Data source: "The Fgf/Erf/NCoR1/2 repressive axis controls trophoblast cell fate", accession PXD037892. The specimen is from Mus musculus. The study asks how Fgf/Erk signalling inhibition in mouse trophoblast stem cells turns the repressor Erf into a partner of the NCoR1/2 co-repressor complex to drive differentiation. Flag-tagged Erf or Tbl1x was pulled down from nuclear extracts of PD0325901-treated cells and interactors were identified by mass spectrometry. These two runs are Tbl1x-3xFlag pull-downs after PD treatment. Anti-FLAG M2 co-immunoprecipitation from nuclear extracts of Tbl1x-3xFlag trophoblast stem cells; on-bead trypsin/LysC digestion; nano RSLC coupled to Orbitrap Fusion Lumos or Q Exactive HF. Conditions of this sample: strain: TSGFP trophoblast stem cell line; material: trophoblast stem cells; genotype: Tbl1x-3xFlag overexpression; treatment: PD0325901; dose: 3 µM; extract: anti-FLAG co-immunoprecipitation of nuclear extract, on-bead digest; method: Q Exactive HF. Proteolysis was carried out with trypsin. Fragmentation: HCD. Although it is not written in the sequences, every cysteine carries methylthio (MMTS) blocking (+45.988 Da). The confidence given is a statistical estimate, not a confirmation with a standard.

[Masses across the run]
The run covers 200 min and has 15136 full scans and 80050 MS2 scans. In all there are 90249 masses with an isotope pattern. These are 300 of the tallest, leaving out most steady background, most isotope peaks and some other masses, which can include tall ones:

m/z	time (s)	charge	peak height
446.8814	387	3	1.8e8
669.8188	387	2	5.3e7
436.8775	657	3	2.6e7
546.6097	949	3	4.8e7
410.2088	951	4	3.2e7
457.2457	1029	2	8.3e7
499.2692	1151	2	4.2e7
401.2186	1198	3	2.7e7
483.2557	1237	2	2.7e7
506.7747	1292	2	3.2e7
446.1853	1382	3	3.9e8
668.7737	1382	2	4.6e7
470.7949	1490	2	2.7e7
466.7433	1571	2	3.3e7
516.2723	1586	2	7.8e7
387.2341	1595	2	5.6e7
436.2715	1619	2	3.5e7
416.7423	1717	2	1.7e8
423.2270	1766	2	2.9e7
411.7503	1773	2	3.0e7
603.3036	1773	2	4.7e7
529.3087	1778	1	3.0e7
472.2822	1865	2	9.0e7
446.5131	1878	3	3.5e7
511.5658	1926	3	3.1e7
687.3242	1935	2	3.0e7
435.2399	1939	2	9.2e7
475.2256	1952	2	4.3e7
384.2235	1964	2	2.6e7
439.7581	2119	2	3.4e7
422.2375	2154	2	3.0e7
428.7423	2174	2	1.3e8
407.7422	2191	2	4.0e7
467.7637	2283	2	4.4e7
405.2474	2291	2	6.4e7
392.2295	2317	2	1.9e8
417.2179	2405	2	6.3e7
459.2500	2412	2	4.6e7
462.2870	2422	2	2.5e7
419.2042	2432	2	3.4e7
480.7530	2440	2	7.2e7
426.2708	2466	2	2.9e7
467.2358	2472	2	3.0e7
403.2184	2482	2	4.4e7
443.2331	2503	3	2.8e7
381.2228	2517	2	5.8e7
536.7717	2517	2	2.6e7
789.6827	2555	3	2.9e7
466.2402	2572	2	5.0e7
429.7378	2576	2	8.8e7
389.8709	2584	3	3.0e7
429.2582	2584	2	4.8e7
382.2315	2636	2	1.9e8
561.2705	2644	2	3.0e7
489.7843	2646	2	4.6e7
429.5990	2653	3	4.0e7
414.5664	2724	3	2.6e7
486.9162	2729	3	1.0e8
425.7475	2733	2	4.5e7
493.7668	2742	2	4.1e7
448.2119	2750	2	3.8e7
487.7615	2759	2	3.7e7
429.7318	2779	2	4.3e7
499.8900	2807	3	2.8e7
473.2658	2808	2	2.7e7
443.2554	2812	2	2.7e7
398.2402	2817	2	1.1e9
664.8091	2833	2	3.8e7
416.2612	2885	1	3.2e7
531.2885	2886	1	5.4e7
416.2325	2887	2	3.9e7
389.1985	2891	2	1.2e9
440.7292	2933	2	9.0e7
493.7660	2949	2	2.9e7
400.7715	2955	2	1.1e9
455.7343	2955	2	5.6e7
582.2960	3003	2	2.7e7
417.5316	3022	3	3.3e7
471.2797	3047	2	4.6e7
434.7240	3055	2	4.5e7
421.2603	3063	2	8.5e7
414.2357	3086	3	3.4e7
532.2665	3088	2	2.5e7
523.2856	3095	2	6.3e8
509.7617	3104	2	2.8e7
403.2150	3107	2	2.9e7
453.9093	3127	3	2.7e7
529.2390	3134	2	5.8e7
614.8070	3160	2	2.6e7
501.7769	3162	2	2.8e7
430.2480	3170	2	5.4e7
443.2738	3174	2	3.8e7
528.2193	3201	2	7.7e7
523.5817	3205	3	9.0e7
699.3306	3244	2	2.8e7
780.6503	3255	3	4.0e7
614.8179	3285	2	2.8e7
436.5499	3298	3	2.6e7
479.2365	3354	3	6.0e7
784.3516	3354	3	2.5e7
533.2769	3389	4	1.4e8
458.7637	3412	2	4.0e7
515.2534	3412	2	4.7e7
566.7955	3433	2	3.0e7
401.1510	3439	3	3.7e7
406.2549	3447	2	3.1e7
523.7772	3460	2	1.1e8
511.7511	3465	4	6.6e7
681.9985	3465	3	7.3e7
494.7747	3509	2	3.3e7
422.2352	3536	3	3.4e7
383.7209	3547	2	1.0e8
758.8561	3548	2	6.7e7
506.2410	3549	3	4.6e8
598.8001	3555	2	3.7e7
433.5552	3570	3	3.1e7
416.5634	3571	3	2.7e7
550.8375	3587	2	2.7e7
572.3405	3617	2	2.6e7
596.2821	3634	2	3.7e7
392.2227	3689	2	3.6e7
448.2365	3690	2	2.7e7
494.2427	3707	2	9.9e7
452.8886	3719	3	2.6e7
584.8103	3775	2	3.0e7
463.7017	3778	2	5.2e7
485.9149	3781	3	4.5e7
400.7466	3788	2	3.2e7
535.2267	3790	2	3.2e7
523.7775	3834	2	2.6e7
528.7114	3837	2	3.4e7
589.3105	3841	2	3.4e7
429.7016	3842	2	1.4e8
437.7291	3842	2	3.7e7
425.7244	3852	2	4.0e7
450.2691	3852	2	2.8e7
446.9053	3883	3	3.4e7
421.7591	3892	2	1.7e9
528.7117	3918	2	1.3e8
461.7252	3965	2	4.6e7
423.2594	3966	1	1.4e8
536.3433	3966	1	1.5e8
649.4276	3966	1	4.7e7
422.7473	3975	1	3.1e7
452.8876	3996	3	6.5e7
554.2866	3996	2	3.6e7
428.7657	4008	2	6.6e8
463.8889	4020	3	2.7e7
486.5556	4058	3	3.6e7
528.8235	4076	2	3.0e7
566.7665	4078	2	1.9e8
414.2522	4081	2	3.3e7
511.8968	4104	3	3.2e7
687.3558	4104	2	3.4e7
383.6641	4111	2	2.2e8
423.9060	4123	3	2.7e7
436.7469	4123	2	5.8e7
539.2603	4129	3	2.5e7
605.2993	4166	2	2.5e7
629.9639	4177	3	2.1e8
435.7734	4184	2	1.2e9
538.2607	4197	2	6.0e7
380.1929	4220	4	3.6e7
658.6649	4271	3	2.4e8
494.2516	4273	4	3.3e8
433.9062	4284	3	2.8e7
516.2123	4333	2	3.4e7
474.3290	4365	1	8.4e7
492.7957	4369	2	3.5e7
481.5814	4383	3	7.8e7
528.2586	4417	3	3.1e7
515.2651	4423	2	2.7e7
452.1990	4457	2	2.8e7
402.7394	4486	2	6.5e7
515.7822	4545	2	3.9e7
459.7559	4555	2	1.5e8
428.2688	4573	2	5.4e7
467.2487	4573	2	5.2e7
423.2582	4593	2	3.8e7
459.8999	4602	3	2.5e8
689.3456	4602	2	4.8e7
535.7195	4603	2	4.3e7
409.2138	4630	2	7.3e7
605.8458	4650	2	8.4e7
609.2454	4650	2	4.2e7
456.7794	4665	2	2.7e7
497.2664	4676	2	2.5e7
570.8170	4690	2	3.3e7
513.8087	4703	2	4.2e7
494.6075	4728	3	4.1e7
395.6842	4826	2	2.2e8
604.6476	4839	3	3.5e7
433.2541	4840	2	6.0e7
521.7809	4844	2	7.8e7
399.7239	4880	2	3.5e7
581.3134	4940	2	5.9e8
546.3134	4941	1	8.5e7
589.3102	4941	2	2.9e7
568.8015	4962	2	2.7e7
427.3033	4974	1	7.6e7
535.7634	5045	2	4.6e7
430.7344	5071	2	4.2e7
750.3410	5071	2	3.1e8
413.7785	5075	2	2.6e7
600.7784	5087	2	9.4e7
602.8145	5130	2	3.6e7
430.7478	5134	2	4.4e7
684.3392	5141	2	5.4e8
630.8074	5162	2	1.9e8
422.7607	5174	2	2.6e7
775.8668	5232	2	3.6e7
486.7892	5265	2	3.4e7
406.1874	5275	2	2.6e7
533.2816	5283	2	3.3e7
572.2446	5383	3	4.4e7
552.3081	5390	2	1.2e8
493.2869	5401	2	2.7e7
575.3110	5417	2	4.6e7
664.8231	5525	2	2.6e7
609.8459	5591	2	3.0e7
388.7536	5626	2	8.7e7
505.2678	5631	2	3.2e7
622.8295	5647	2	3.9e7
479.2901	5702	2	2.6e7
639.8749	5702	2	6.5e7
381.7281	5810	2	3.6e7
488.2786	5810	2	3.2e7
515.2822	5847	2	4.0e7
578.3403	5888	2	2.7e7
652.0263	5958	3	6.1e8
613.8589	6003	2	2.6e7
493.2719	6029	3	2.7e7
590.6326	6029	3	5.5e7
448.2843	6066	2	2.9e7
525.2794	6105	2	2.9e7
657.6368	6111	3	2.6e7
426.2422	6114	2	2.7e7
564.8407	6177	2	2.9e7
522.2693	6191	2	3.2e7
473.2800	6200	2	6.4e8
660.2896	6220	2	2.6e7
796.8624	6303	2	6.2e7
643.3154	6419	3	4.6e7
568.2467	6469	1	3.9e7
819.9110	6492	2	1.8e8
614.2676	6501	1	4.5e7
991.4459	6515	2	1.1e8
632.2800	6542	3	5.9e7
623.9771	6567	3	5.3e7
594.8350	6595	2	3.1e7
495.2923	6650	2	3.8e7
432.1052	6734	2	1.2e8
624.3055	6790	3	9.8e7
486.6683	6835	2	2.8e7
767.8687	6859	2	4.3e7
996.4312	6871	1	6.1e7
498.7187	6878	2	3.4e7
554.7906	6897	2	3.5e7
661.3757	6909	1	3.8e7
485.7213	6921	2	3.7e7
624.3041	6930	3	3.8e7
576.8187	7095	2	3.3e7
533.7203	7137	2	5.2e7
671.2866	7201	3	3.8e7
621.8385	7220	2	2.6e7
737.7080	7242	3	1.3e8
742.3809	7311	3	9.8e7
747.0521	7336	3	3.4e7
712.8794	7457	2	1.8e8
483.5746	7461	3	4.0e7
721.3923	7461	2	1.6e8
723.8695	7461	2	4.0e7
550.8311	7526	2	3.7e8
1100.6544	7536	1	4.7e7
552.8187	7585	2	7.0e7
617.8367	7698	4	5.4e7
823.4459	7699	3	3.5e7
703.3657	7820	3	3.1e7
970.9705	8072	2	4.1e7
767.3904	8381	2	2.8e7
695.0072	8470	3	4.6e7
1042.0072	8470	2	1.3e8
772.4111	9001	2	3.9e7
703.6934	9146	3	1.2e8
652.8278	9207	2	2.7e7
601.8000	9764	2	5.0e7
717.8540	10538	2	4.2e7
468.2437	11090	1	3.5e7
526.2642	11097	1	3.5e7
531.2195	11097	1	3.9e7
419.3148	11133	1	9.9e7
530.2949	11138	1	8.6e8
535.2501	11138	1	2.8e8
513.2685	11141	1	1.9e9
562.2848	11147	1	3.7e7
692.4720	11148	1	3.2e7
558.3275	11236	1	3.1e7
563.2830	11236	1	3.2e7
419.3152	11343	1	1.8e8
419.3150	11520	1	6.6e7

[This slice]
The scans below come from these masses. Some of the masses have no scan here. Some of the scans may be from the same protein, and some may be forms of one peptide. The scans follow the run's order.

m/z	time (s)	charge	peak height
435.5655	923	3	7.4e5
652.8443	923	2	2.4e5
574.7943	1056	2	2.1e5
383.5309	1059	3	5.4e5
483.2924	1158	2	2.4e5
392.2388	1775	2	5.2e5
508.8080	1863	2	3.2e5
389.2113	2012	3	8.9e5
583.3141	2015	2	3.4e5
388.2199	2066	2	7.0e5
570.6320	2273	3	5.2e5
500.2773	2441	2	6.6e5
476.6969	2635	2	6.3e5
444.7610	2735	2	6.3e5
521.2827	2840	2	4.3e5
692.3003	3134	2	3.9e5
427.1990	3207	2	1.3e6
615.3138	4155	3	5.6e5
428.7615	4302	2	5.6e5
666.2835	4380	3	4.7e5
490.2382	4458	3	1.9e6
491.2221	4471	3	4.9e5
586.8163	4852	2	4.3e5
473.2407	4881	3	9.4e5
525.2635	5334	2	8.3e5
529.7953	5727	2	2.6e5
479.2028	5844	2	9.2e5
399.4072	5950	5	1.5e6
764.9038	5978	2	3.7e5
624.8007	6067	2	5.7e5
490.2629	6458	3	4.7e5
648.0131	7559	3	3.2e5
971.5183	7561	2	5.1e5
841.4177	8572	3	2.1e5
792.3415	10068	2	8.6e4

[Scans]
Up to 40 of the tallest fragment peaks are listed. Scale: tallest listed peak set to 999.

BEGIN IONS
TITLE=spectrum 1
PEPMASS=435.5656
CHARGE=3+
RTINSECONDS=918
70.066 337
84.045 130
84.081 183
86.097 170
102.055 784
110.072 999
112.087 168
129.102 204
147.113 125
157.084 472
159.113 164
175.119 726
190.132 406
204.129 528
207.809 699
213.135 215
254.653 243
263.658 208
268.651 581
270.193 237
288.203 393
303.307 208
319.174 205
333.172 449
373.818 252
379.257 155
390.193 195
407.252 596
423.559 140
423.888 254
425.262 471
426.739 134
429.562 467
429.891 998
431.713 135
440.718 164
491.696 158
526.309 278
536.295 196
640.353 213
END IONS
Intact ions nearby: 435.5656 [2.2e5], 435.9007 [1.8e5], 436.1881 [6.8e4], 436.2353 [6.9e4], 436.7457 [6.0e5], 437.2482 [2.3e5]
Best match: RLHEENTHLR
How sure: 99%
Competing matches: none close
Source protein: Mitotic spindle assembly checkpoint protein MAD1 (Mad1l1, Q9WTX8)
Ions assigned:
- Imm-H, 110.07
- parent-NH3^3+, 429.89
- Imm-E, 102.06
- y1, 175.12
- b3, 407.25
- b4^2+, 268.65
- b3^2+, 204.13
- y3, 425.26
- parent-H2O^3+, 429.56
- b5^2+, 333.17
- y2, 288.20
- y4, 526.31
- y4-H2O^2+, 254.65
- b2, 270.19
- y3^2+, 213.14
- y5, 640.35
- y4^2+, 263.66
- b4, 536.30
- b6^2+, 390.19
- Imm-L/I, 86.10
- Imm-R-NH3, 112.09
- b7^2+, 440.72
- a3, 379.26
- b7-H2O^2+, 431.71
- Imm-E-H2O, 84.05

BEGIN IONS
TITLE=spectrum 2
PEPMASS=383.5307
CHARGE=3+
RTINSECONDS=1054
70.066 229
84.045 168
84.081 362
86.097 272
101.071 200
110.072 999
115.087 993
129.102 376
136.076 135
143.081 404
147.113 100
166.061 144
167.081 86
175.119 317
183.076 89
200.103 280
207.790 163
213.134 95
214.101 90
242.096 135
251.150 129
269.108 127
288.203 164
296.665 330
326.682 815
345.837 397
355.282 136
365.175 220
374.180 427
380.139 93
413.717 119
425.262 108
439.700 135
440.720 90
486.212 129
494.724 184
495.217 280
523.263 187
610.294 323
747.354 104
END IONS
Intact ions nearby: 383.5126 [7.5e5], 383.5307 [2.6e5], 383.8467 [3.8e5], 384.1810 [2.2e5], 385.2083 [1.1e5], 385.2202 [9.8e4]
Relative to scan 1, the neutral mass is about 156.10 Da lighter. Shared peaks include scan 1's y1, y2, y3 and y3^2+. Shifted by that mass: that scan's b3 to 251.15 (b2 here).
Best match: LHEENTHLR
How sure: 90%
Competing matches: none close
Source protein: Mitotic spindle assembly checkpoint protein MAD1 (Mad1l1, Q9WTX8)
Ions assigned:
- Imm-H, 110.07
- y8^3+, 345.84
- y1, 175.12
- Imm-L/I, 86.10
- Imm-E-H2O, 84.05
- y2, 288.20
- b2, 251.15
- y3, 425.26
- y3^2+, 213.13
- y7-H2O^2+, 440.72

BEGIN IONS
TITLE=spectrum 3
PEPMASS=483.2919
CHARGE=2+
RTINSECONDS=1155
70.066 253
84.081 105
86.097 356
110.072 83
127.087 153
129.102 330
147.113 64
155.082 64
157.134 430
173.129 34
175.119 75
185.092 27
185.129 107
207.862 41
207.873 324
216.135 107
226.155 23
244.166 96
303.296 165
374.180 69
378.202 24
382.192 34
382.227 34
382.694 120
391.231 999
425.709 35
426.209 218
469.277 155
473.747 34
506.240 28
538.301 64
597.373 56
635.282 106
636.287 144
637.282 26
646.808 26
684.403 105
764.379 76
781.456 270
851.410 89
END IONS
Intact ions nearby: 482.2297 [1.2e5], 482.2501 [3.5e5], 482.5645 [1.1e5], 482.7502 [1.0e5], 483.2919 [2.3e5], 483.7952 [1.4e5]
Best match: AIPSKPQPK
How sure: 99%
Competing matches: none close
Source protein: Msx2-interacting protein (Spen, Q62504)
Ions assigned:
- y7^2+, 391.23
- a2, 157.13
- Imm-L/I, 86.10
- y1-H2O, 129.10
- y7, 781.46
- Imm-P, 70.07
- y4, 469.28
- b2, 185.13
- internal-SK, 216.14
- Imm-K-NH3, 84.08
- y6, 684.40
- y2, 244.17
- y1, 147.11
- internal-PSKPQ, 538.30
- y5, 597.37
- y7-H2O^2+, 382.23
- internal-PS, 185.09
- y2-H2O, 226.16

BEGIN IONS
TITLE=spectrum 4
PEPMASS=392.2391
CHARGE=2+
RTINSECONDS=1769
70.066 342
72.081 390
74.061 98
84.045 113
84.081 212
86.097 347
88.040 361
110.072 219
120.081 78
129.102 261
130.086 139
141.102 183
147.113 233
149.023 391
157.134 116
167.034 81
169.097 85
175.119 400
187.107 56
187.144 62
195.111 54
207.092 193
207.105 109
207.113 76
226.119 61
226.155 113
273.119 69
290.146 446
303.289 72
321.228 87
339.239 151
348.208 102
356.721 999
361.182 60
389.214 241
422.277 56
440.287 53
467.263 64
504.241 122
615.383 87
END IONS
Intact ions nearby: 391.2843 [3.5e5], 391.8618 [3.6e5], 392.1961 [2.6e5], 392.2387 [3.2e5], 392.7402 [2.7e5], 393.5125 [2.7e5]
Best match: APQQLVK
How sure: 60%
Competing matches: other [40%]
Source protein: Msx2-interacting protein (Spen, Q62504), if the peptide is right
Ions assigned:
- y6^2+, 356.72
- Imm-V, 72.08
- Imm-L/I, 86.10
- Imm-P, 70.07
- y1-H2O, 129.10
- y1, 147.11
- Imm-K-NH3, 84.08
- a2, 141.10
- y1-NH3, 130.09
- Imm-Q-NH3, 84.05
- y6-NH3^2+, 348.21
- y5, 615.38
- b2, 169.10
- internal-PQQL, 467.26
Likely also present: KPITDDDVDR (3+, m/z 391.86): y1 175.12, b2 226.16, y2 290.15, b3 339.24, y3 389.21, b4 440.29, y4 504.24

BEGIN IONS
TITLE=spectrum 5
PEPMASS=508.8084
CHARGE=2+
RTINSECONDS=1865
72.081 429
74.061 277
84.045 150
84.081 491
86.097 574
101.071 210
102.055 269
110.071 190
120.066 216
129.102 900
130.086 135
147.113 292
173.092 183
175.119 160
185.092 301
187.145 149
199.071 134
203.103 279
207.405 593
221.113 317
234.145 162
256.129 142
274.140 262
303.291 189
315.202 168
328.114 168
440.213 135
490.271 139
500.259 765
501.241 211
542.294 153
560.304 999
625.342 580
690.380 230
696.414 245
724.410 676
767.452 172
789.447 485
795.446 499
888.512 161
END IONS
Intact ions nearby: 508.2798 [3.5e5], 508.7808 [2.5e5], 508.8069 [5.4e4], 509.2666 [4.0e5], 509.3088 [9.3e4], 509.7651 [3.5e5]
Best match: KVVAITETR
How sure: 99%
Competing matches: none close
Source protein: Msx2-interacting protein (Spen, Q62504)
Ions assigned:
- b7-NH3, 724.41
- Imm-L/I, 86.10
- Imm-K-NH3, 84.08
- y7, 789.45
- Imm-V, 72.08
- Imm-T, 74.06
- Imm-E, 102.06
- y6, 690.38
- y8, 888.51
- y1, 175.12
- Imm-E-H2O, 84.05

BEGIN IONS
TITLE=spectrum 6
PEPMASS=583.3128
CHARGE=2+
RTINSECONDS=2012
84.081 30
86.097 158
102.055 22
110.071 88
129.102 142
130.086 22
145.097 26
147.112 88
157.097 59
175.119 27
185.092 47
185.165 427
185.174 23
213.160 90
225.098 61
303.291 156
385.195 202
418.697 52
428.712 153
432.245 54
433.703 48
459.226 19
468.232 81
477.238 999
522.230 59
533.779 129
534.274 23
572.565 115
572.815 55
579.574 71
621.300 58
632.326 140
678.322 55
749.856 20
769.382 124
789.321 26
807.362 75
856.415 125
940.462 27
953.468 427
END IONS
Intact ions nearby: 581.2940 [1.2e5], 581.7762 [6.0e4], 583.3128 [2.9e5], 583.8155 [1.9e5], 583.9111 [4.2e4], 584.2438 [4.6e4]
Best match: VLPSHAEVGEK
How sure: 99%
Competing matches: none close
Source protein: Msx2-interacting protein (Spen, Q62504)
Ions assigned:
- y9^2+, 477.24
- y9, 953.47
- a2, 185.17
- y7^2+, 385.20
- Imm-L/I, 86.10
- y8^2+, 428.71
- y1-H2O, 129.10
- y6, 632.33
- y10^2+, 533.78
- y8, 856.42
- y7, 769.38
- b2, 213.16
- y1, 147.11
- Imm-H, 110.07
- y9-H2O^2+, 468.23
- internal-SH, 225.10
- internal-PSHAE, 522.23
- internal-VG, 157.10
- internal-PSHAEV, 621.30
- y4, 432.25
- internal-PS, 185.09
- Imm-K-NH3, 84.08
- Imm-E, 102.06
- y1-NH3, 130.09

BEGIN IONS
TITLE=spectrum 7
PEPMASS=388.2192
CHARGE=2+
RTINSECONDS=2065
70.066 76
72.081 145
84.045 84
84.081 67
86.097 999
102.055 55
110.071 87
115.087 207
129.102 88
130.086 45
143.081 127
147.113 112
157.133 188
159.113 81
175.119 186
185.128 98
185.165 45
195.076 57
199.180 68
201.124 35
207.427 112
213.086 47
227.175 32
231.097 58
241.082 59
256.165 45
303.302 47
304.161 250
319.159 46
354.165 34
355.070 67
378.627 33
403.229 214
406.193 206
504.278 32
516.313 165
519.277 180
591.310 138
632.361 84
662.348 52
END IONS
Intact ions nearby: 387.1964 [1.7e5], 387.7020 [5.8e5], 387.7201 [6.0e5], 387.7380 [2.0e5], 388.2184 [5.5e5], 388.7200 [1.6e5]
Best match: LASSLER
How sure: 98%
Competing matches: none close
Source protein: Msx2-interacting protein (Spen, Q62504)
Ions assigned:
- Imm-L/I, 86.10
- y2, 304.16
- a2, 157.13
- y1, 175.12
- y5, 591.31
- b2, 185.13
- Imm-E-H2O, 84.05
- Imm-E, 102.06
- y6, 662.35
- internal-SL, 201.12
- y4, 504.28

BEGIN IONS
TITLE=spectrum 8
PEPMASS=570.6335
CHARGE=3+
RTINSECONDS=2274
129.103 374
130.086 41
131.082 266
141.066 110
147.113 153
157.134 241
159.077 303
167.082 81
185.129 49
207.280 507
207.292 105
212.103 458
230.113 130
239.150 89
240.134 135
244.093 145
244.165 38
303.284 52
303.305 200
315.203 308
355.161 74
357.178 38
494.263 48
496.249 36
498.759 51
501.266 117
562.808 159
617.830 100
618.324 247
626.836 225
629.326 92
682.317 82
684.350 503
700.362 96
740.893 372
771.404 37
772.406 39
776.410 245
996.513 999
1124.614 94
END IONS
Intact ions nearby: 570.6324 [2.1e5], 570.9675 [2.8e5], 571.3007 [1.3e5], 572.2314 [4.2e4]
Best match: ASALDQKPQAAQGEPAK
How sure: 99%
Competing matches: none close
Source protein: Msx2-interacting protein (Spen, Q62504)
Ions assigned:
- y10, 996.51
- y13^2+, 684.35
- b3-H2O, 212.10
- y1-H2O, 129.10
- y14^2+, 740.89
- y3, 315.20
- b2, 159.08
- a2, 131.08
- y12-NH3^2+, 618.32
- y15^2+, 776.41
- internal-AL-CO, 157.13
- y12^2+, 626.84
- y11^2+, 562.81
- y1, 147.11
- internal-DQ, 244.09
- b3, 230.11
- y5, 501.27
- b2-H2O, 141.07
- y12-H2O^2+, 617.83
- y7, 700.36
- y11, 1124.61
- y6, 629.33
- internal-GEPA, 355.16
- y10^2+, 498.76
- internal-AL, 185.13
- y14^3+, 494.26
- y1-NH3, 130.09
- internal-LDQ, 357.18
- y8, 771.40
- internal-PQAAQ, 496.25

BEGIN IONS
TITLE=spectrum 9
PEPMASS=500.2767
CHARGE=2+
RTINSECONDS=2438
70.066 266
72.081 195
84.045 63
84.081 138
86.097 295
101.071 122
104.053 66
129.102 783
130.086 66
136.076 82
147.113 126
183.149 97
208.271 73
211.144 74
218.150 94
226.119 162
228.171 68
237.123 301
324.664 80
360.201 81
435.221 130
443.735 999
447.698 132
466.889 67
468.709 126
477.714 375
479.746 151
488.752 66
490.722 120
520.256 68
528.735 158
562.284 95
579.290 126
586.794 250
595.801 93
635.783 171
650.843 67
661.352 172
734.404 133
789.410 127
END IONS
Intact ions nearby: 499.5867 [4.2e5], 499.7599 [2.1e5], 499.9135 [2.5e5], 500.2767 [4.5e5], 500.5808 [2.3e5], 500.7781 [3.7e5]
Best match: IPQVSQEAK
How sure: 99%
Competing matches: none close
Source protein: Msx2-interacting protein (Spen, Q62504)
Ions assigned:
- y8^2+, 443.74
- y1-H2O, 129.10
- Imm-L/I, 86.10
- Imm-P, 70.07
- Imm-V, 72.08
- y6, 661.35
- Imm-K-NH3, 84.08
- y8-NH3^2+, 435.22
- y7, 789.41
- y1, 147.11
- Imm-Q, 101.07
- a2, 183.15
- y5, 562.28
- y2, 218.15
- b2, 211.14
- y1-NH3, 130.09
- Imm-E-H2O, 84.05

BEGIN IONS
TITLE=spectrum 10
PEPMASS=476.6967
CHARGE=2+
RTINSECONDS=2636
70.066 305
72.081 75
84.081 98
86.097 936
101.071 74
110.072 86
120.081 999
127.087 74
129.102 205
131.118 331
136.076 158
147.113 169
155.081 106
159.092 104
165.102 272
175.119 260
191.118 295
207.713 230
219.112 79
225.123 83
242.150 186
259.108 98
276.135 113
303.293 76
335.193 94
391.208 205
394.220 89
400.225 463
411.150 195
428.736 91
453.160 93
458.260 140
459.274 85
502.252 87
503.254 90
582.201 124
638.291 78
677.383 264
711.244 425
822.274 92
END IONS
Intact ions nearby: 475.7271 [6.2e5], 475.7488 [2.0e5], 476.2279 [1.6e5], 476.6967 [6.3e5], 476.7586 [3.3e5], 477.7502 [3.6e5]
Best match: LQEECER
How sure: 95%
Competing matches: none close
Source protein: Mitotic spindle assembly checkpoint protein MAD1 (Mad1l1, Q9WTX8)
Ions assigned:
- Imm-L/I, 86.10
- y5, 711.24
- y1, 175.12
- y6-H2O^2+, 411.15
- b2, 242.15
- y4, 582.20
- y3, 453.16
- y6-NH3, 822.27
- b2-NH3, 225.12
- Imm-Q, 101.07

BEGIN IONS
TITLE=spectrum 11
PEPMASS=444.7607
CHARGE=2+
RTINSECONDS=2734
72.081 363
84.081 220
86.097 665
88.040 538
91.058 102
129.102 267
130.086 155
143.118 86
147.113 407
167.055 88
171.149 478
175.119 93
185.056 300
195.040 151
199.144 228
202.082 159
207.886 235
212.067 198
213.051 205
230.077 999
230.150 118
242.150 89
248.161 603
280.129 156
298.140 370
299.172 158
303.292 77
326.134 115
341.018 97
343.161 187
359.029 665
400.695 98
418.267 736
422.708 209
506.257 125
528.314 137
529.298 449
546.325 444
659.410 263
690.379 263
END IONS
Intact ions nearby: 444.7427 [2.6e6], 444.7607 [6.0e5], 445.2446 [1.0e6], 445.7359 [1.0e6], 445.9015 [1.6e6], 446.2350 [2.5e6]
Best match: VVAITETR
How sure: 90%
Competing matches: none close
Source protein: Msx2-interacting protein (Spen, Q62504)
Ions assigned:
- Imm-L/I, 86.10
- a2, 171.15
- Imm-V, 72.08
- y6, 690.38
- b2, 199.14
- y4, 506.26
- y1, 175.12

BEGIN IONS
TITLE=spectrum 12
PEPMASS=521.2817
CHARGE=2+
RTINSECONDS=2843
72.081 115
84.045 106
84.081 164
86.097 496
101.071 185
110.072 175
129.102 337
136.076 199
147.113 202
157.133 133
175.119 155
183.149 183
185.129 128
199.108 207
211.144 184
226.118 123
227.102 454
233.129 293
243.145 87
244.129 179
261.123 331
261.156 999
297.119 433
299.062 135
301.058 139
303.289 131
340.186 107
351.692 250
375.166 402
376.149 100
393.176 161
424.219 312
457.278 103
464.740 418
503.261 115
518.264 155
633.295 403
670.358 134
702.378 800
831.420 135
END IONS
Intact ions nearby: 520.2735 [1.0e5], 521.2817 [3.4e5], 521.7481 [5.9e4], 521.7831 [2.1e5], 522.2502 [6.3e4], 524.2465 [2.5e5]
Best match: LPEPSAAAASK
How sure: 90%
Competing matches: none close
Source protein: Msx2-interacting protein (Spen, Q62504)
Ions assigned:
- y8, 702.38
- Imm-L/I, 86.10
- y10^2+, 464.74
- y1-H2O, 129.10
- y8^2+, 351.69
- y1, 147.11
- b2, 211.14
- a2, 183.15
- Imm-K-NH3, 84.08
- y9, 831.42
- b3, 340.19
- Imm-E-H2O, 84.05

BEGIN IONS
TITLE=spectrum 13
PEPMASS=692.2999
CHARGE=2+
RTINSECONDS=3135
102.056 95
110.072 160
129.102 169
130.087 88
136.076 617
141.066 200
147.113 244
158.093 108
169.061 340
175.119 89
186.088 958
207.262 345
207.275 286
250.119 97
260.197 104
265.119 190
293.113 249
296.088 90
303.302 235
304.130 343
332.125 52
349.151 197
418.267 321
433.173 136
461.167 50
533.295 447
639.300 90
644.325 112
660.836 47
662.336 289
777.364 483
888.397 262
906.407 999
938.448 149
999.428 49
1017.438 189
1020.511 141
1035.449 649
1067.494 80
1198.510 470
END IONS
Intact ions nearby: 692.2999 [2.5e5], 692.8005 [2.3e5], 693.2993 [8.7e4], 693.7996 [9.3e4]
Best match: ANYEEDEN(+0.98)GTIK
How sure: 99%
Competing matches: none close
Source protein: M-phase phosphoprotein 6 (Mphosph6, Q9D1Q1)
Ions assigned:
- y8, 906.41
- b2, 186.09
- y9, 1035.45
- Imm-Y, 136.08
- y7, 777.36
- y10, 1198.51
- y5, 533.30
- b2-NH3, 169.06
- y4, 418.27
- y6, 662.34
- y8-H2O, 888.40
- internal-YE, 293.11
- y1, 147.11
- b3, 349.15
- internal-YE-CO, 265.12
- y9-H2O, 1017.44
- y1-H2O, 129.10
- y6-H2O, 644.33
- a2, 158.09
- y2, 260.20
- Imm-E, 102.06
- y1-NH3, 130.09
- b3-NH3, 332.13
- b4-NH3, 461.17

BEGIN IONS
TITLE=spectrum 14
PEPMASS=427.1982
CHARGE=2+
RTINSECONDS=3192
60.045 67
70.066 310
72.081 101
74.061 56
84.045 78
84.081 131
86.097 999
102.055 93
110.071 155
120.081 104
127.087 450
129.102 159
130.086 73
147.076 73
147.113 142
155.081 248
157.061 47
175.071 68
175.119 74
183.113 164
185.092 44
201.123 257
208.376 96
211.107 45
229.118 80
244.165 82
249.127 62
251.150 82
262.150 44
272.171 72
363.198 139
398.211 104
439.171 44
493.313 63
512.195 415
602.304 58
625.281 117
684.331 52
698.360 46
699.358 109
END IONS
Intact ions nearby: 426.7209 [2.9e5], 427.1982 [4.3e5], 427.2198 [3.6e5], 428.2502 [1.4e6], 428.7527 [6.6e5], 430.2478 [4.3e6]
Best match: EVICTSR
How sure: 99%
Competing matches: none close
Source protein: U6 snRNA-associated Sm-like protein LSm4 (Lsm4, Q9QXA5)
Ions assigned:
- Imm-L/I, 86.10
- y4, 512.20
- a2, 201.12
- y3, 363.20
- y5, 625.28
- Imm-V, 72.08
- a1, 102.06
- b2, 229.12
- Imm-E-H2O, 84.05
- y1, 175.12
- Imm-S, 60.05
- Imm-T, 74.06
- b2-H2O, 211.11
- y2, 262.15

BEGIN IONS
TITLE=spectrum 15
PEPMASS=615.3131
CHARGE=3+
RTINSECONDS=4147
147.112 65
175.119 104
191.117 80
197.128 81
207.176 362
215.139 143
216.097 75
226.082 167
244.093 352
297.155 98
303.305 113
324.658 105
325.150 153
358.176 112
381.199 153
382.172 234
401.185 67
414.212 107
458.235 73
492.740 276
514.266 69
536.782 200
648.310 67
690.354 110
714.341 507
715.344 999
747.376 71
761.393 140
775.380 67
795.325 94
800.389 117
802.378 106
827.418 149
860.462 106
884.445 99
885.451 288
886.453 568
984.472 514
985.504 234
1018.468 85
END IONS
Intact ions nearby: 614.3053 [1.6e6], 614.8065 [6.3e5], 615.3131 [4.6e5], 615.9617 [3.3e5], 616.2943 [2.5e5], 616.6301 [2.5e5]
Best match: LPAEVNHVPSGPSTPADR
How sure: 90%
Competing matches: none close
Source protein: Msx2-interacting protein (Spen, Q62504)
Ions assigned:
- y10, 984.47
- y10^2+, 492.74
- b7^2+, 381.20
- b7, 761.39
- y8, 800.39
- b8, 860.46
- y1, 175.12
- y4, 458.24
- b10-NH3^2+, 514.27
- internal-PAEVNH, 648.31

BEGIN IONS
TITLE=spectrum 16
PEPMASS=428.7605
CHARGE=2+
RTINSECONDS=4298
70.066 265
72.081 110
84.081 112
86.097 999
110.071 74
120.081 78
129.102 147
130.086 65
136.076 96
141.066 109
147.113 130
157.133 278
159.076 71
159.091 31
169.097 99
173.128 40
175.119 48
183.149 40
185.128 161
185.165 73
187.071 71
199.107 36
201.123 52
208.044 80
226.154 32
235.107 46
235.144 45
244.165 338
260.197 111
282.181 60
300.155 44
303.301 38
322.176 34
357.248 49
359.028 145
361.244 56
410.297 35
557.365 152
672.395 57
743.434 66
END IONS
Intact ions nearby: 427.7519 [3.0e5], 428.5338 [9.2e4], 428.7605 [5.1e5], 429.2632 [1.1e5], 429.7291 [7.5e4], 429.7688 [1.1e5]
Best match: LADPVTLK
How sure: 99%
Competing matches: none close
Source protein: Msx2-interacting protein (Spen, Q62504)
Ions assigned:
- Imm-L/I, 86.10
- a2, 157.13
- Imm-P, 70.07
- b2, 185.13
- y5, 557.37
- y1-H2O, 129.10
- y1, 147.11
- Imm-K-NH3, 84.08
- y2, 260.20
- Imm-V, 72.08
- internal-AD, 187.07
- internal-AD-CO, 159.08
- y7, 743.43
- y1-NH3, 130.09
- y6, 672.40
- y3, 361.24
- internal-VT, 201.12
- b3, 300.16
- internal-VT-CO, 173.13

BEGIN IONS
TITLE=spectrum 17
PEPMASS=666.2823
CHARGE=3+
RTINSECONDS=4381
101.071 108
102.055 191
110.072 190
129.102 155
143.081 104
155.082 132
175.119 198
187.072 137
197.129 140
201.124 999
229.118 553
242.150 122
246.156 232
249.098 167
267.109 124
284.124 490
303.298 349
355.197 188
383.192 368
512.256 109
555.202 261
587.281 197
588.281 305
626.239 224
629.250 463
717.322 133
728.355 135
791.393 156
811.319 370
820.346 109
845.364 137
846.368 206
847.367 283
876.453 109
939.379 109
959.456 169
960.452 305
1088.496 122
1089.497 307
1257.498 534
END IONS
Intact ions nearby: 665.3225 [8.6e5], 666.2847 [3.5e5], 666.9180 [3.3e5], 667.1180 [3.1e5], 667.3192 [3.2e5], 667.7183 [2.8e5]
Best match: DLEPGEVPSDSDEDAEHR
How sure: 90%
Competing matches: none close
Source protein: Msx2-interacting protein (Spen, Q62504)
Ions assigned:
- a2, 201.12
- b2, 229.12
- y11, 1257.50
- internal-EPG, 284.12
- y11^2+, 629.25
- internal-PGEV, 383.19
- y1, 175.12
- Imm-E, 102.06
- Imm-H, 110.07
- y15^2+, 820.35
- y4, 512.26
Likely also present: DGNKVDVVGATQGQAGSCSR (3+, m/z 665.64): y5 555.20, y6 626.24, b7 728.36, y8 811.32, y9 939.38

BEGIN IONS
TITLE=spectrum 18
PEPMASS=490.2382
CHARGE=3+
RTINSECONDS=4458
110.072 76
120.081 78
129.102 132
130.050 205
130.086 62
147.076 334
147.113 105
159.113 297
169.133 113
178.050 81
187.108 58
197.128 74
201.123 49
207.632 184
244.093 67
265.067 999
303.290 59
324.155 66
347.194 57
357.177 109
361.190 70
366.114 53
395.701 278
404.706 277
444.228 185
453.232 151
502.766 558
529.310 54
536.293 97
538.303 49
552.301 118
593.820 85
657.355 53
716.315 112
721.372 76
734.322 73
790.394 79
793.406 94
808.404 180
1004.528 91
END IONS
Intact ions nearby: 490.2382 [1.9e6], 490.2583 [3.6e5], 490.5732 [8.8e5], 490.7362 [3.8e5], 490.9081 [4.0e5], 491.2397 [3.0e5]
Best match: RELHGQSPVVTPC
How sure: 99%
Competing matches: none close
Source protein: Cleavage and polyadenylation specificity factor subunit 6 (Cpsf6, Q6NVF9)
Ions assigned:
- y2, 265.07
- b9^2+, 502.77
- b7-H2O^2+, 395.70
- b7^2+, 404.71
- b8-H2O^2+, 444.23
- b7, 808.40
- b8^2+, 453.23
- b10^2+, 552.30
- internal-PV-CO, 169.13
- b4, 536.29
- b9, 1004.53
- b11-H2O^2+, 593.82
- b7-H2O, 790.39
- Imm-H, 110.07
- b6, 721.37
- internal-PV, 197.13
- b6^2+, 361.19
- y3, 366.11
- internal-VT, 201.12

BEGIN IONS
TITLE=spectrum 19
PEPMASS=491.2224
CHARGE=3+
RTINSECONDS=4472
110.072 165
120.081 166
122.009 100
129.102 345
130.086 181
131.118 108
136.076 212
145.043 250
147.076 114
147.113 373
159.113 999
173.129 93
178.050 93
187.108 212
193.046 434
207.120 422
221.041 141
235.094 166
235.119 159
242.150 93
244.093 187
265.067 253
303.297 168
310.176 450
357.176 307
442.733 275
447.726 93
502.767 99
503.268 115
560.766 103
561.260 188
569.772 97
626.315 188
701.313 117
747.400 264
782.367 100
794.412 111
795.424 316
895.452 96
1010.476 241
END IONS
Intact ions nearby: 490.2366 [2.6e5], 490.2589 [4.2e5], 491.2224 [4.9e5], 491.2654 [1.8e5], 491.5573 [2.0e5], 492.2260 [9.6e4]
Best match: ACLQDINKDDYK
How sure: 99%
Competing matches: none close
Source protein: CCR4-NOT transcription complex subunit 10 (Cnot10, Q8BH15)
Ions assigned:
- y2, 310.18
- a2, 193.05
- y1, 147.11
- y1-H2O, 129.10
- internal-LQD, 357.18
- y8, 1010.48
- Imm-Y, 136.08
- y9-NH3^2+, 561.26
- y10^2+, 626.32
- y1-NH3, 130.09
- b2, 221.04
- y2-NH3^2+, 147.08
- y9-H2O^2+, 560.77
- y6, 782.37
- y9^2+, 569.77
- y7, 895.45

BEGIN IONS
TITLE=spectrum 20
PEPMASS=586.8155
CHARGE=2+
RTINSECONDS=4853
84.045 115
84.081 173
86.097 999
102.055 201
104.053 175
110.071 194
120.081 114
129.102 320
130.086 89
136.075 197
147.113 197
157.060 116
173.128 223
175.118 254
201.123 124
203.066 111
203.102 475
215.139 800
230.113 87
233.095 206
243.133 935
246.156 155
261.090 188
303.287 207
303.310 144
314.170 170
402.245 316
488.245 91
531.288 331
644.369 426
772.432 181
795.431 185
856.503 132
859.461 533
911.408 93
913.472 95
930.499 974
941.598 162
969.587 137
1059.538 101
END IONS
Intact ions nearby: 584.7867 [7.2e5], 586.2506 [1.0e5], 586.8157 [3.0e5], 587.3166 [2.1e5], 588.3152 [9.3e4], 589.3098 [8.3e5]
Best match: LEASQLEGVAR
How sure: 99%
Competing matches: none close
Source protein: Msx2-interacting protein (Spen, Q62504)
Ions assigned:
- Imm-L/I, 86.10
- y9, 930.50
- b2, 243.13
- a2, 215.14
- y8, 859.46
- y6, 644.37
- y5, 531.29
- y4, 402.25
- y1, 175.12
- Imm-E, 102.06
- y7, 772.43
- b3, 314.17
- y2, 246.16
- Imm-E-H2O, 84.05
- y10, 1059.54
- y9-NH3, 913.47

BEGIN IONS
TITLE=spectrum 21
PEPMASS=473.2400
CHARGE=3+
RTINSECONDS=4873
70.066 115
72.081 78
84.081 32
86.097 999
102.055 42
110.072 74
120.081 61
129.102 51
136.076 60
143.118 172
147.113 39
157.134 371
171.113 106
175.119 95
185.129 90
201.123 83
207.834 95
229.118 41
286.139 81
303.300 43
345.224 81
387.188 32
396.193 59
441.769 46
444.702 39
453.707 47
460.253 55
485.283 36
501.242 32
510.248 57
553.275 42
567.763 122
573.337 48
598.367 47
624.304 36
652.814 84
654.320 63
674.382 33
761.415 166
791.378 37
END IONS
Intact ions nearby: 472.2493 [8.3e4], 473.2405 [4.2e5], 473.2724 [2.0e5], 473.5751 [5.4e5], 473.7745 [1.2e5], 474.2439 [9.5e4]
Best match: LGIDIDHTQSYR
How sure: 99%
Competing matches: none close
Source protein: Msx2-interacting protein (Spen, Q62504)
Ions assigned:
- Imm-L/I, 86.10
- a2, 143.12
- y9^2+, 567.76
- b2, 171.11
- y1, 175.12
- y11^2+, 652.81
- internal-ID-CO, 201.12
- internal-GID, 286.14
- Imm-H, 110.07
- y5, 654.32
- Imm-Y, 136.08
- y6^2+, 396.19
- y8^2+, 510.25
- y7^2+, 453.71
- y4, 553.28
- internal-ID, 229.12
- y7-H2O^2+, 444.70
- y6, 791.38
- y10^2+, 624.30
- y6-H2O^2+, 387.19
- y8-H2O^2+, 501.24

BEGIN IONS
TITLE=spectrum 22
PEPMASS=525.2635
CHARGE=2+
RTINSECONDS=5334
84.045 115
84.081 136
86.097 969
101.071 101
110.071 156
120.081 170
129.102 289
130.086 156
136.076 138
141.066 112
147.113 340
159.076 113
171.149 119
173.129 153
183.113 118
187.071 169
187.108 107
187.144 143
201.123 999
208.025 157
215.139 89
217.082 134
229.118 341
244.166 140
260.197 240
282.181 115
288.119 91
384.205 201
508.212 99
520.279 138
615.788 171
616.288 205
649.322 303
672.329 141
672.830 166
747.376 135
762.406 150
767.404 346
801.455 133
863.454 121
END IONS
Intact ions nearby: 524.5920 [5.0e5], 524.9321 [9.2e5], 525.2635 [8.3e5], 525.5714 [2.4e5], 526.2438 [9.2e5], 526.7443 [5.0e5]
Best match: ADTLEMELK
How sure: 99%
Competing matches: none close
Source protein: Mitotic spindle assembly checkpoint protein MAD1 (Mad1l1, Q9WTX8)
Ions assigned:
- Imm-L/I, 86.10
- y1, 147.11
- y5, 649.32
- y1-H2O, 129.10
- y2, 260.20
- b2, 187.07
- y1-NH3, 130.09
- y6, 762.41
- y4, 520.28
- Imm-K-NH3, 84.08
- y7, 863.45
- Imm-E-H2O, 84.05
- a2, 159.08
- b3, 288.12

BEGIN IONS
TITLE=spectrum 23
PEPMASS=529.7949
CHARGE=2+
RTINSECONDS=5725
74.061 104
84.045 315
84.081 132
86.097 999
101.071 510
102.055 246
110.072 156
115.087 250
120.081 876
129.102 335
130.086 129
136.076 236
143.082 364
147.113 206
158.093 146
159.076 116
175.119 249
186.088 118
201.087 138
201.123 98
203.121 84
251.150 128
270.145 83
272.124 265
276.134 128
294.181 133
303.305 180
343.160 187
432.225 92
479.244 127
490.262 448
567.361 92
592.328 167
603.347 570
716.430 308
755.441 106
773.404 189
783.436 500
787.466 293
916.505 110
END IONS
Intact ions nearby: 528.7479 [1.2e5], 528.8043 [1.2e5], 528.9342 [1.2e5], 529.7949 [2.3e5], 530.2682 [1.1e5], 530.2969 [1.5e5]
Best match: AAEALISLDR
How sure: 99%
Competing matches: none close
Source protein: CCR4-NOT transcription complex subunit 10 (Cnot10, Q8BH15)
Ions assigned:
- Imm-L/I, 86.10
- y5, 603.35
- y4, 490.26
- b2, 143.08
- Imm-E-H2O, 84.05
- y6, 716.43
- y7, 787.47
- b3, 272.12
- a2, 115.09
- y1, 175.12
- Imm-E, 102.06
- b4, 343.16
- y1-NH3, 158.09
- internal-AE, 201.09
- y8, 916.51
- internal-IS, 201.12

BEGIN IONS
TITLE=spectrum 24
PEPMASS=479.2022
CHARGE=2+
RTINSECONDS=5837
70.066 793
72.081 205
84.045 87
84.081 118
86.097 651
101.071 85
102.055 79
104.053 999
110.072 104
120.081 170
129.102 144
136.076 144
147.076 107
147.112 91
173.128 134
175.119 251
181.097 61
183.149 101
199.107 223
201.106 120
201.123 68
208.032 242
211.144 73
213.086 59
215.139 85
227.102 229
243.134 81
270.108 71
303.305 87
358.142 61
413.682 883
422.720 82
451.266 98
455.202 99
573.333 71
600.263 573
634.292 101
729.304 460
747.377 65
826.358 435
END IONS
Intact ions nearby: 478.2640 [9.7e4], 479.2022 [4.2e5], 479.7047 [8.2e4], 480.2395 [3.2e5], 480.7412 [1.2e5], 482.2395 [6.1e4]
Best match: MPECYIR
How sure: 99%
Competing matches: none close
Source protein: U6 snRNA-associated Sm-like protein LSm4 (Lsm4, Q9QXA5)
Ions assigned:
- Imm-M, 104.05
- y6^2+, 413.68
- Imm-P, 70.07
- Imm-L/I, 86.10
- y4, 600.26
- y5, 729.30
- y6, 826.36
- y1, 175.12
- internal-PE, 227.10
- internal-PE-CO, 199.11
- Imm-Y, 136.08
- a2, 201.11
- y3, 451.27
- Imm-E-H2O, 84.05
- Imm-E, 102.06
- b3, 358.14

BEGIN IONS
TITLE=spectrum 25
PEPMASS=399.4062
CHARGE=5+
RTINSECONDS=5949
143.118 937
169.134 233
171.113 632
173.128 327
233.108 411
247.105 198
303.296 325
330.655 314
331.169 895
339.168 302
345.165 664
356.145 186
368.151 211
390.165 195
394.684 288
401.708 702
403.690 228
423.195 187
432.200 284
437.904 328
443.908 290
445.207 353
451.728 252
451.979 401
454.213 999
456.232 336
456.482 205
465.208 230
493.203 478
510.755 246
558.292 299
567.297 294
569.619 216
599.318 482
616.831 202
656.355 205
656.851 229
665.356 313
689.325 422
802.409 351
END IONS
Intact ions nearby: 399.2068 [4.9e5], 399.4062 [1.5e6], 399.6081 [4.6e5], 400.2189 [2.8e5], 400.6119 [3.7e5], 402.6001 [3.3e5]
Best match: unidentified

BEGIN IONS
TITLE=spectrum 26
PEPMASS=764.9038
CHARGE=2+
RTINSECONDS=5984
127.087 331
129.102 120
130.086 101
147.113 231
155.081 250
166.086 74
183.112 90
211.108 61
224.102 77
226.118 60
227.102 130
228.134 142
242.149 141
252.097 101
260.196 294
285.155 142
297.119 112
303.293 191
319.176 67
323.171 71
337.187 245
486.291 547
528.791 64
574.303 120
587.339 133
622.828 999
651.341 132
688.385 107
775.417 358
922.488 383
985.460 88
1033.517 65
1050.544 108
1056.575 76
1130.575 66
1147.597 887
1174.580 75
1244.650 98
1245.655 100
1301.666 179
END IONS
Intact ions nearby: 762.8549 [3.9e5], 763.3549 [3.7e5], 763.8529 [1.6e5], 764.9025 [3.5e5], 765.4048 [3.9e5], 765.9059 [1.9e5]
Best match: LNGPPQFSTTPEIK
How sure: 99%
Competing matches: none close
Source protein: CCR4-NOT transcription complex subunit 3 (Cnot3, Q8K0V4)
Ions assigned:
- y11^2+, 622.83
- y10, 1147.60
- y4, 486.29
- y8, 922.49
- y7, 775.42
- internal-GP-CO, 127.09
- y2, 260.20
- internal-GP, 155.08
- y1, 147.11
- y12, 1301.67
- b2, 228.13
- b3, 285.16
- y5, 587.34
- y12^2+, 651.34
- internal-PE, 227.10
- y10^2+, 574.30
- y1-H2O, 129.10
- y9, 1050.54
- y6, 688.39
- y1-NH3, 130.09
- y11 isotope, 1245.66
- y11, 1244.65
- internal-PPQ, 323.17
- y10-NH3, 1130.58
- y9-NH3, 1033.52
- b2-NH3, 211.11
- internal-PQ, 226.12

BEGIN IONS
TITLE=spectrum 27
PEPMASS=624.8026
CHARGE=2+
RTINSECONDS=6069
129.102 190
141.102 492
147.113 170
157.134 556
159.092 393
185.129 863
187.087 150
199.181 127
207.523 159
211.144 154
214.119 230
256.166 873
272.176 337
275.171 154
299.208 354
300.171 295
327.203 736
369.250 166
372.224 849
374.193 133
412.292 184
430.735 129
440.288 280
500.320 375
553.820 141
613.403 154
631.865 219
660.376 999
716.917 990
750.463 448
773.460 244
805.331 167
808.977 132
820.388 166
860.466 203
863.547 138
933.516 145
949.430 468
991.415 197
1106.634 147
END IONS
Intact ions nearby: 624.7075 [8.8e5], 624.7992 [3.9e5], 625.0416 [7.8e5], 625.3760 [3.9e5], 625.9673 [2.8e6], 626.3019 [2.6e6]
Best match: LWEAEDMVQK
How sure: 90%
Competing matches: none close
Source protein: Mitotic spindle assembly checkpoint protein MAD1 (Mad1l1, Q9WTX8)
Ions assigned:
- y8, 949.43
- Imm-W, 159.09
- a2, 272.18
- b2, 300.17
- y1-H2O, 129.10
- y1, 147.11
- y7, 820.39
- y2, 275.17
Likely also present: LAAAILGGVDQIHIKPGAK (3+, m/z 624.71): b2 185.13, b3 256.17, b4 327.20, y4 372.22, b5 440.29, y5 500.32, y6 613.40, y7 750.46, y8 863.55, y10 1106.63

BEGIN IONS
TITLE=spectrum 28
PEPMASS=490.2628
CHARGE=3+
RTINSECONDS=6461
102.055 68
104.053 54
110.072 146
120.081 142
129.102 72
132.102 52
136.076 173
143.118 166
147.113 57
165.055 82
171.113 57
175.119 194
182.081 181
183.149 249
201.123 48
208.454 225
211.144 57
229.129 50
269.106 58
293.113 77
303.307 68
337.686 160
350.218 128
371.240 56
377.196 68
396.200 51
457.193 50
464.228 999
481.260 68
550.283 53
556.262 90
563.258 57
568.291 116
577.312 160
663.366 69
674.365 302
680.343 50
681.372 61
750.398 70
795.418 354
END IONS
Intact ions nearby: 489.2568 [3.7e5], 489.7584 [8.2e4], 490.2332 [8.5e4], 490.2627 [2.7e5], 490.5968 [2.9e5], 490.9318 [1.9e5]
Best match: VLHMSLNPISMAR
How sure: 99%
Competing matches: none close
Source protein: Mitotic spindle assembly checkpoint protein MAD1 (Mad1l1, Q9WTX8)
Ions assigned:
- y4, 464.23
- b7, 795.42
- y6, 674.37
- internal-PI-CO, 183.15
- y1, 175.12
- y6^2+, 337.69
- y5, 577.31
- Imm-H, 110.07
- b3, 350.22
- b5, 568.29
- b6-H2O, 663.37
- b4, 481.26
- y3, 377.20
- b6, 681.37
- internal-HM, 269.11
- internal-PI, 211.14
- Imm-M, 104.05
- b5-H2O, 550.28
- y2-NH3, 229.13
- internal-SL, 201.12

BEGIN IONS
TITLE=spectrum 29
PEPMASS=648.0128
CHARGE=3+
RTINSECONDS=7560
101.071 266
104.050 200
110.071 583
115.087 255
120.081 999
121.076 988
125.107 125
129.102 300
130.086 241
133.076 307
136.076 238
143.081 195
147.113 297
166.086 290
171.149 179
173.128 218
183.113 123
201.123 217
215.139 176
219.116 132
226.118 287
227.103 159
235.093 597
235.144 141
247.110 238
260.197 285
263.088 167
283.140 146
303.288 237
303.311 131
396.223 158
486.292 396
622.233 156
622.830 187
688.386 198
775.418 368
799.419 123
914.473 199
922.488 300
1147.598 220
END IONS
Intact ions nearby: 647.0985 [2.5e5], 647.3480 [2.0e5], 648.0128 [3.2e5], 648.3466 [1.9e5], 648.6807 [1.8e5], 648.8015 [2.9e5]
Compared with scan 26, the neutral mass is about 413.22 Da heavier. Shared peaks include that scan's y1, y2, y4, y6, y7, y8, y10 and y11^2+.
Best match: AAGTLLNGPPQFSTTPEIK
How sure: 99%
Competing matches: none close
Source protein: CCR4-NOT transcription complex subunit 3 (Cnot3, Q8K0V4)
Ions assigned:
- Imm-F, 120.08
- y4, 486.29
- y7, 775.42
- y8, 922.49
- y1-H2O, 129.10
- y1, 147.11
- y2, 260.20
- Imm-Q, 101.07
- a2, 115.09
- y1-NH3, 130.09
- y10, 1147.60
- y6, 688.39
- b2, 143.08
- y11^2+, 622.83
- b5-H2O, 396.22
- b4-H2O, 283.14

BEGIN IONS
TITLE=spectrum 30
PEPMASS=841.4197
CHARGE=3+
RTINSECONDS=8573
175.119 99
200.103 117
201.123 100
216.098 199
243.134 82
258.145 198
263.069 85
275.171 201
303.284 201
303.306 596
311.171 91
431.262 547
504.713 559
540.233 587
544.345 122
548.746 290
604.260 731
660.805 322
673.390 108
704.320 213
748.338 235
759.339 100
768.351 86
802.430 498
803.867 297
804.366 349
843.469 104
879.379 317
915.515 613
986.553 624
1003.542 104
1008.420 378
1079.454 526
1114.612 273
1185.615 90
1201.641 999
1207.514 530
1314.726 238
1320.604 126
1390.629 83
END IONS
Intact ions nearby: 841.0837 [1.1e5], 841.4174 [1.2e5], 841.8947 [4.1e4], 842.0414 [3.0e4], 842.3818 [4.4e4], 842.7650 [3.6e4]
Best match: VHAHSSEMEAQLSQALEELGVQK isolated at M+1
How sure: 99%
Competing matches: none close
Source protein: Mitotic spindle assembly checkpoint protein MAD1 (Mad1l1, Q9WTX8)
Ions assigned:
- y11, 1201.64
- b11^2+, 604.26
- y9, 986.55
- y8, 915.52
- b10^2+, 540.23
- b9^2+, 504.71
- y4, 431.26
- b11, 1207.51
- b10, 1079.45
- y7, 802.43
- b9, 1008.42
- b15^2+ isotope, 804.37
- b12^2+, 660.81
- b8, 879.38
- b15^2+, 803.87
- y10, 1114.61
- y12, 1314.73
- b7, 748.34
- b13^2+, 704.32
- y2, 275.17
- internal-SQ, 216.10
- y2-NH3, 258.15
- b12, 1320.60
- y5, 544.35
- internal-AQ, 200.10
- y6, 673.39
- b14-H2O^2+, 759.34
- internal-LS, 201.12
- b14^2+, 768.35
- internal-LE, 243.13

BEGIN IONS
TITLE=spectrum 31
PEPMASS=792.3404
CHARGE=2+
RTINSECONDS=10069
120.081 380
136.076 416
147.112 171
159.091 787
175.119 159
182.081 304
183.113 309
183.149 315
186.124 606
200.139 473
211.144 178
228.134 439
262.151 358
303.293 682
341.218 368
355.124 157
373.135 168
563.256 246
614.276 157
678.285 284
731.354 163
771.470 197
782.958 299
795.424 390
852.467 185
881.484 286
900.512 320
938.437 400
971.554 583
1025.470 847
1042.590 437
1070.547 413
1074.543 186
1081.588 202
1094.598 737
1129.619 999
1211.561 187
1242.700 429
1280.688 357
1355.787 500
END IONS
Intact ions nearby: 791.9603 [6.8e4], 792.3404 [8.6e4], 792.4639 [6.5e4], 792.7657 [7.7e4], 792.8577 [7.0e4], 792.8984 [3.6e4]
Best match: EENWSFLDWDSR
How sure: 99%
Competing matches: none close
Source protein: Msx2-interacting protein (Spen, Q62504)
Ions assigned:
- y8, 1025.47
- Imm-W, 159.09
- y7, 938.44
- Imm-F, 120.08
- y2, 262.15
- y5, 678.29
- y4, 563.26
- b3, 373.14
- y1, 175.12
- b3-H2O, 355.12
Likely also present: QVLLSAAEAAEVILR (2+, m/z 791.96): b2 228.13, b3 341.22, y7 771.47, y8 900.51, y9 971.55, y10 1042.59, y11 1129.62, y12 1242.70, y13 1355.79

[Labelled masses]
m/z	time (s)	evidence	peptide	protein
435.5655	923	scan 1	RLHEENTHLR	Mad1l1
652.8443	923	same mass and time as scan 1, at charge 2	RLHEENTHLR	Mad1l1
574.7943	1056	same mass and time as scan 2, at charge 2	LHEENTHLR	Mad1l1
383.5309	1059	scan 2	LHEENTHLR	Mad1l1
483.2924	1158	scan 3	AIPSKPQPK	Spen
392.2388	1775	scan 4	APQQLVK (uncertain)	Spen, if the peptide is right
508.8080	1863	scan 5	KVVAITETR	Spen
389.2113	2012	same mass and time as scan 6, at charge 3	VLPSHAEVGEK	Spen
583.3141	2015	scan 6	VLPSHAEVGEK	Spen
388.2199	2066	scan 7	LASSLER	Spen
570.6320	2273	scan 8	ASALDQKPQAAQGEPAK	Spen
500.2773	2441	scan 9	IPQVSQEAK	Spen
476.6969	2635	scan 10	LQEECER	Mad1l1
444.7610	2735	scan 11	VVAITETR	Spen
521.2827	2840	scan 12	LPEPSAAAASK	Spen
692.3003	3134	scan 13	ANYEEDEN(+0.98)GTIK	Mphosph6
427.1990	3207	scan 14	EVICTSR	Lsm4
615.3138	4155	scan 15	LPAEVNHVPSGPSTPADR	Spen
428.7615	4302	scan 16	LADPVTLK	Spen
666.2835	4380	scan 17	DLEPGEVPSDSDEDAEHR	Spen
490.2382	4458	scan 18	RELHGQSPVVTPC	Cpsf6
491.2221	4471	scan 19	ACLQDINKDDYK	Cnot10
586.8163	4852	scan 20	LEASQLEGVAR	Spen
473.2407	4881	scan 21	LGIDIDHTQSYR	Spen
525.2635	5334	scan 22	ADTLEMELK	Mad1l1
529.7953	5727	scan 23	AAEALISLDR	Cnot10
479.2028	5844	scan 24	MPECYIR	Lsm4
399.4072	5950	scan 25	unassigned	-
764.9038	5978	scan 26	LNGPPQFSTTPEIK	Cnot3
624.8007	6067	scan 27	LWEAEDMVQK	Mad1l1
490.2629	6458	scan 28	VLHMSLNPISMAR	Mad1l1
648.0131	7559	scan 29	AAGTLLNGPPQFSTTPEIK	Cnot3
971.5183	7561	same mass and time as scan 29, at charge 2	AAGTLLNGPPQFSTTPEIK	Cnot3
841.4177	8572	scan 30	VHAHSSEMEAQLSQALEELGVQK isolated at M+1	Mad1l1
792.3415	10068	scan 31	EENWSFLDWDSR	Spen

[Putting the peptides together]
- Scans 1, 2, 10, 22, 27, 28 and 30: 7 peptides of Mitotic spindle assembly checkpoint protein MAD1 (Mad1l1, Q9WTX8). These scans cover residues 261-270, 435-467, 470-478, 542-554 and 564-570 of its 717 residues.
- Scans 3, 5, 6, 7, 8, 9, 11, 12, 15, 16, 17, 20, 21 and 31: 14 peptides of Msx2-interacting protein (Spen, Q62504). These scans cover residues 932-948, 961-971, 1121-1129, 1174-1185, 1387-1404, 1437-1443, 1474-1485, 2189-2199, 2347-2355, 2935-2942, 2969-2986, 3364-3372 and 3535-3545 of its 3644 residues. Scan 4 may belong here too.
- Scans 14 and 24: 2 peptides of U6 snRNA-associated Sm-like protein LSm4 (Lsm4, Q9QXA5). These scans cover residues 42-48 and 56-62 of its 137 residues.
- Scans 19 and 23: 2 peptides of CCR4-NOT transcription complex subunit 10 (Cnot10, Q8BH15). These scans cover residues 51-62 and 577-586 of its 744 residues.
- Scans 26 and 29: 2 peptides of CCR4-NOT transcription complex subunit 3 (Cnot3, Q8K0V4). These scans cover residues 515-533 of its 751 residues.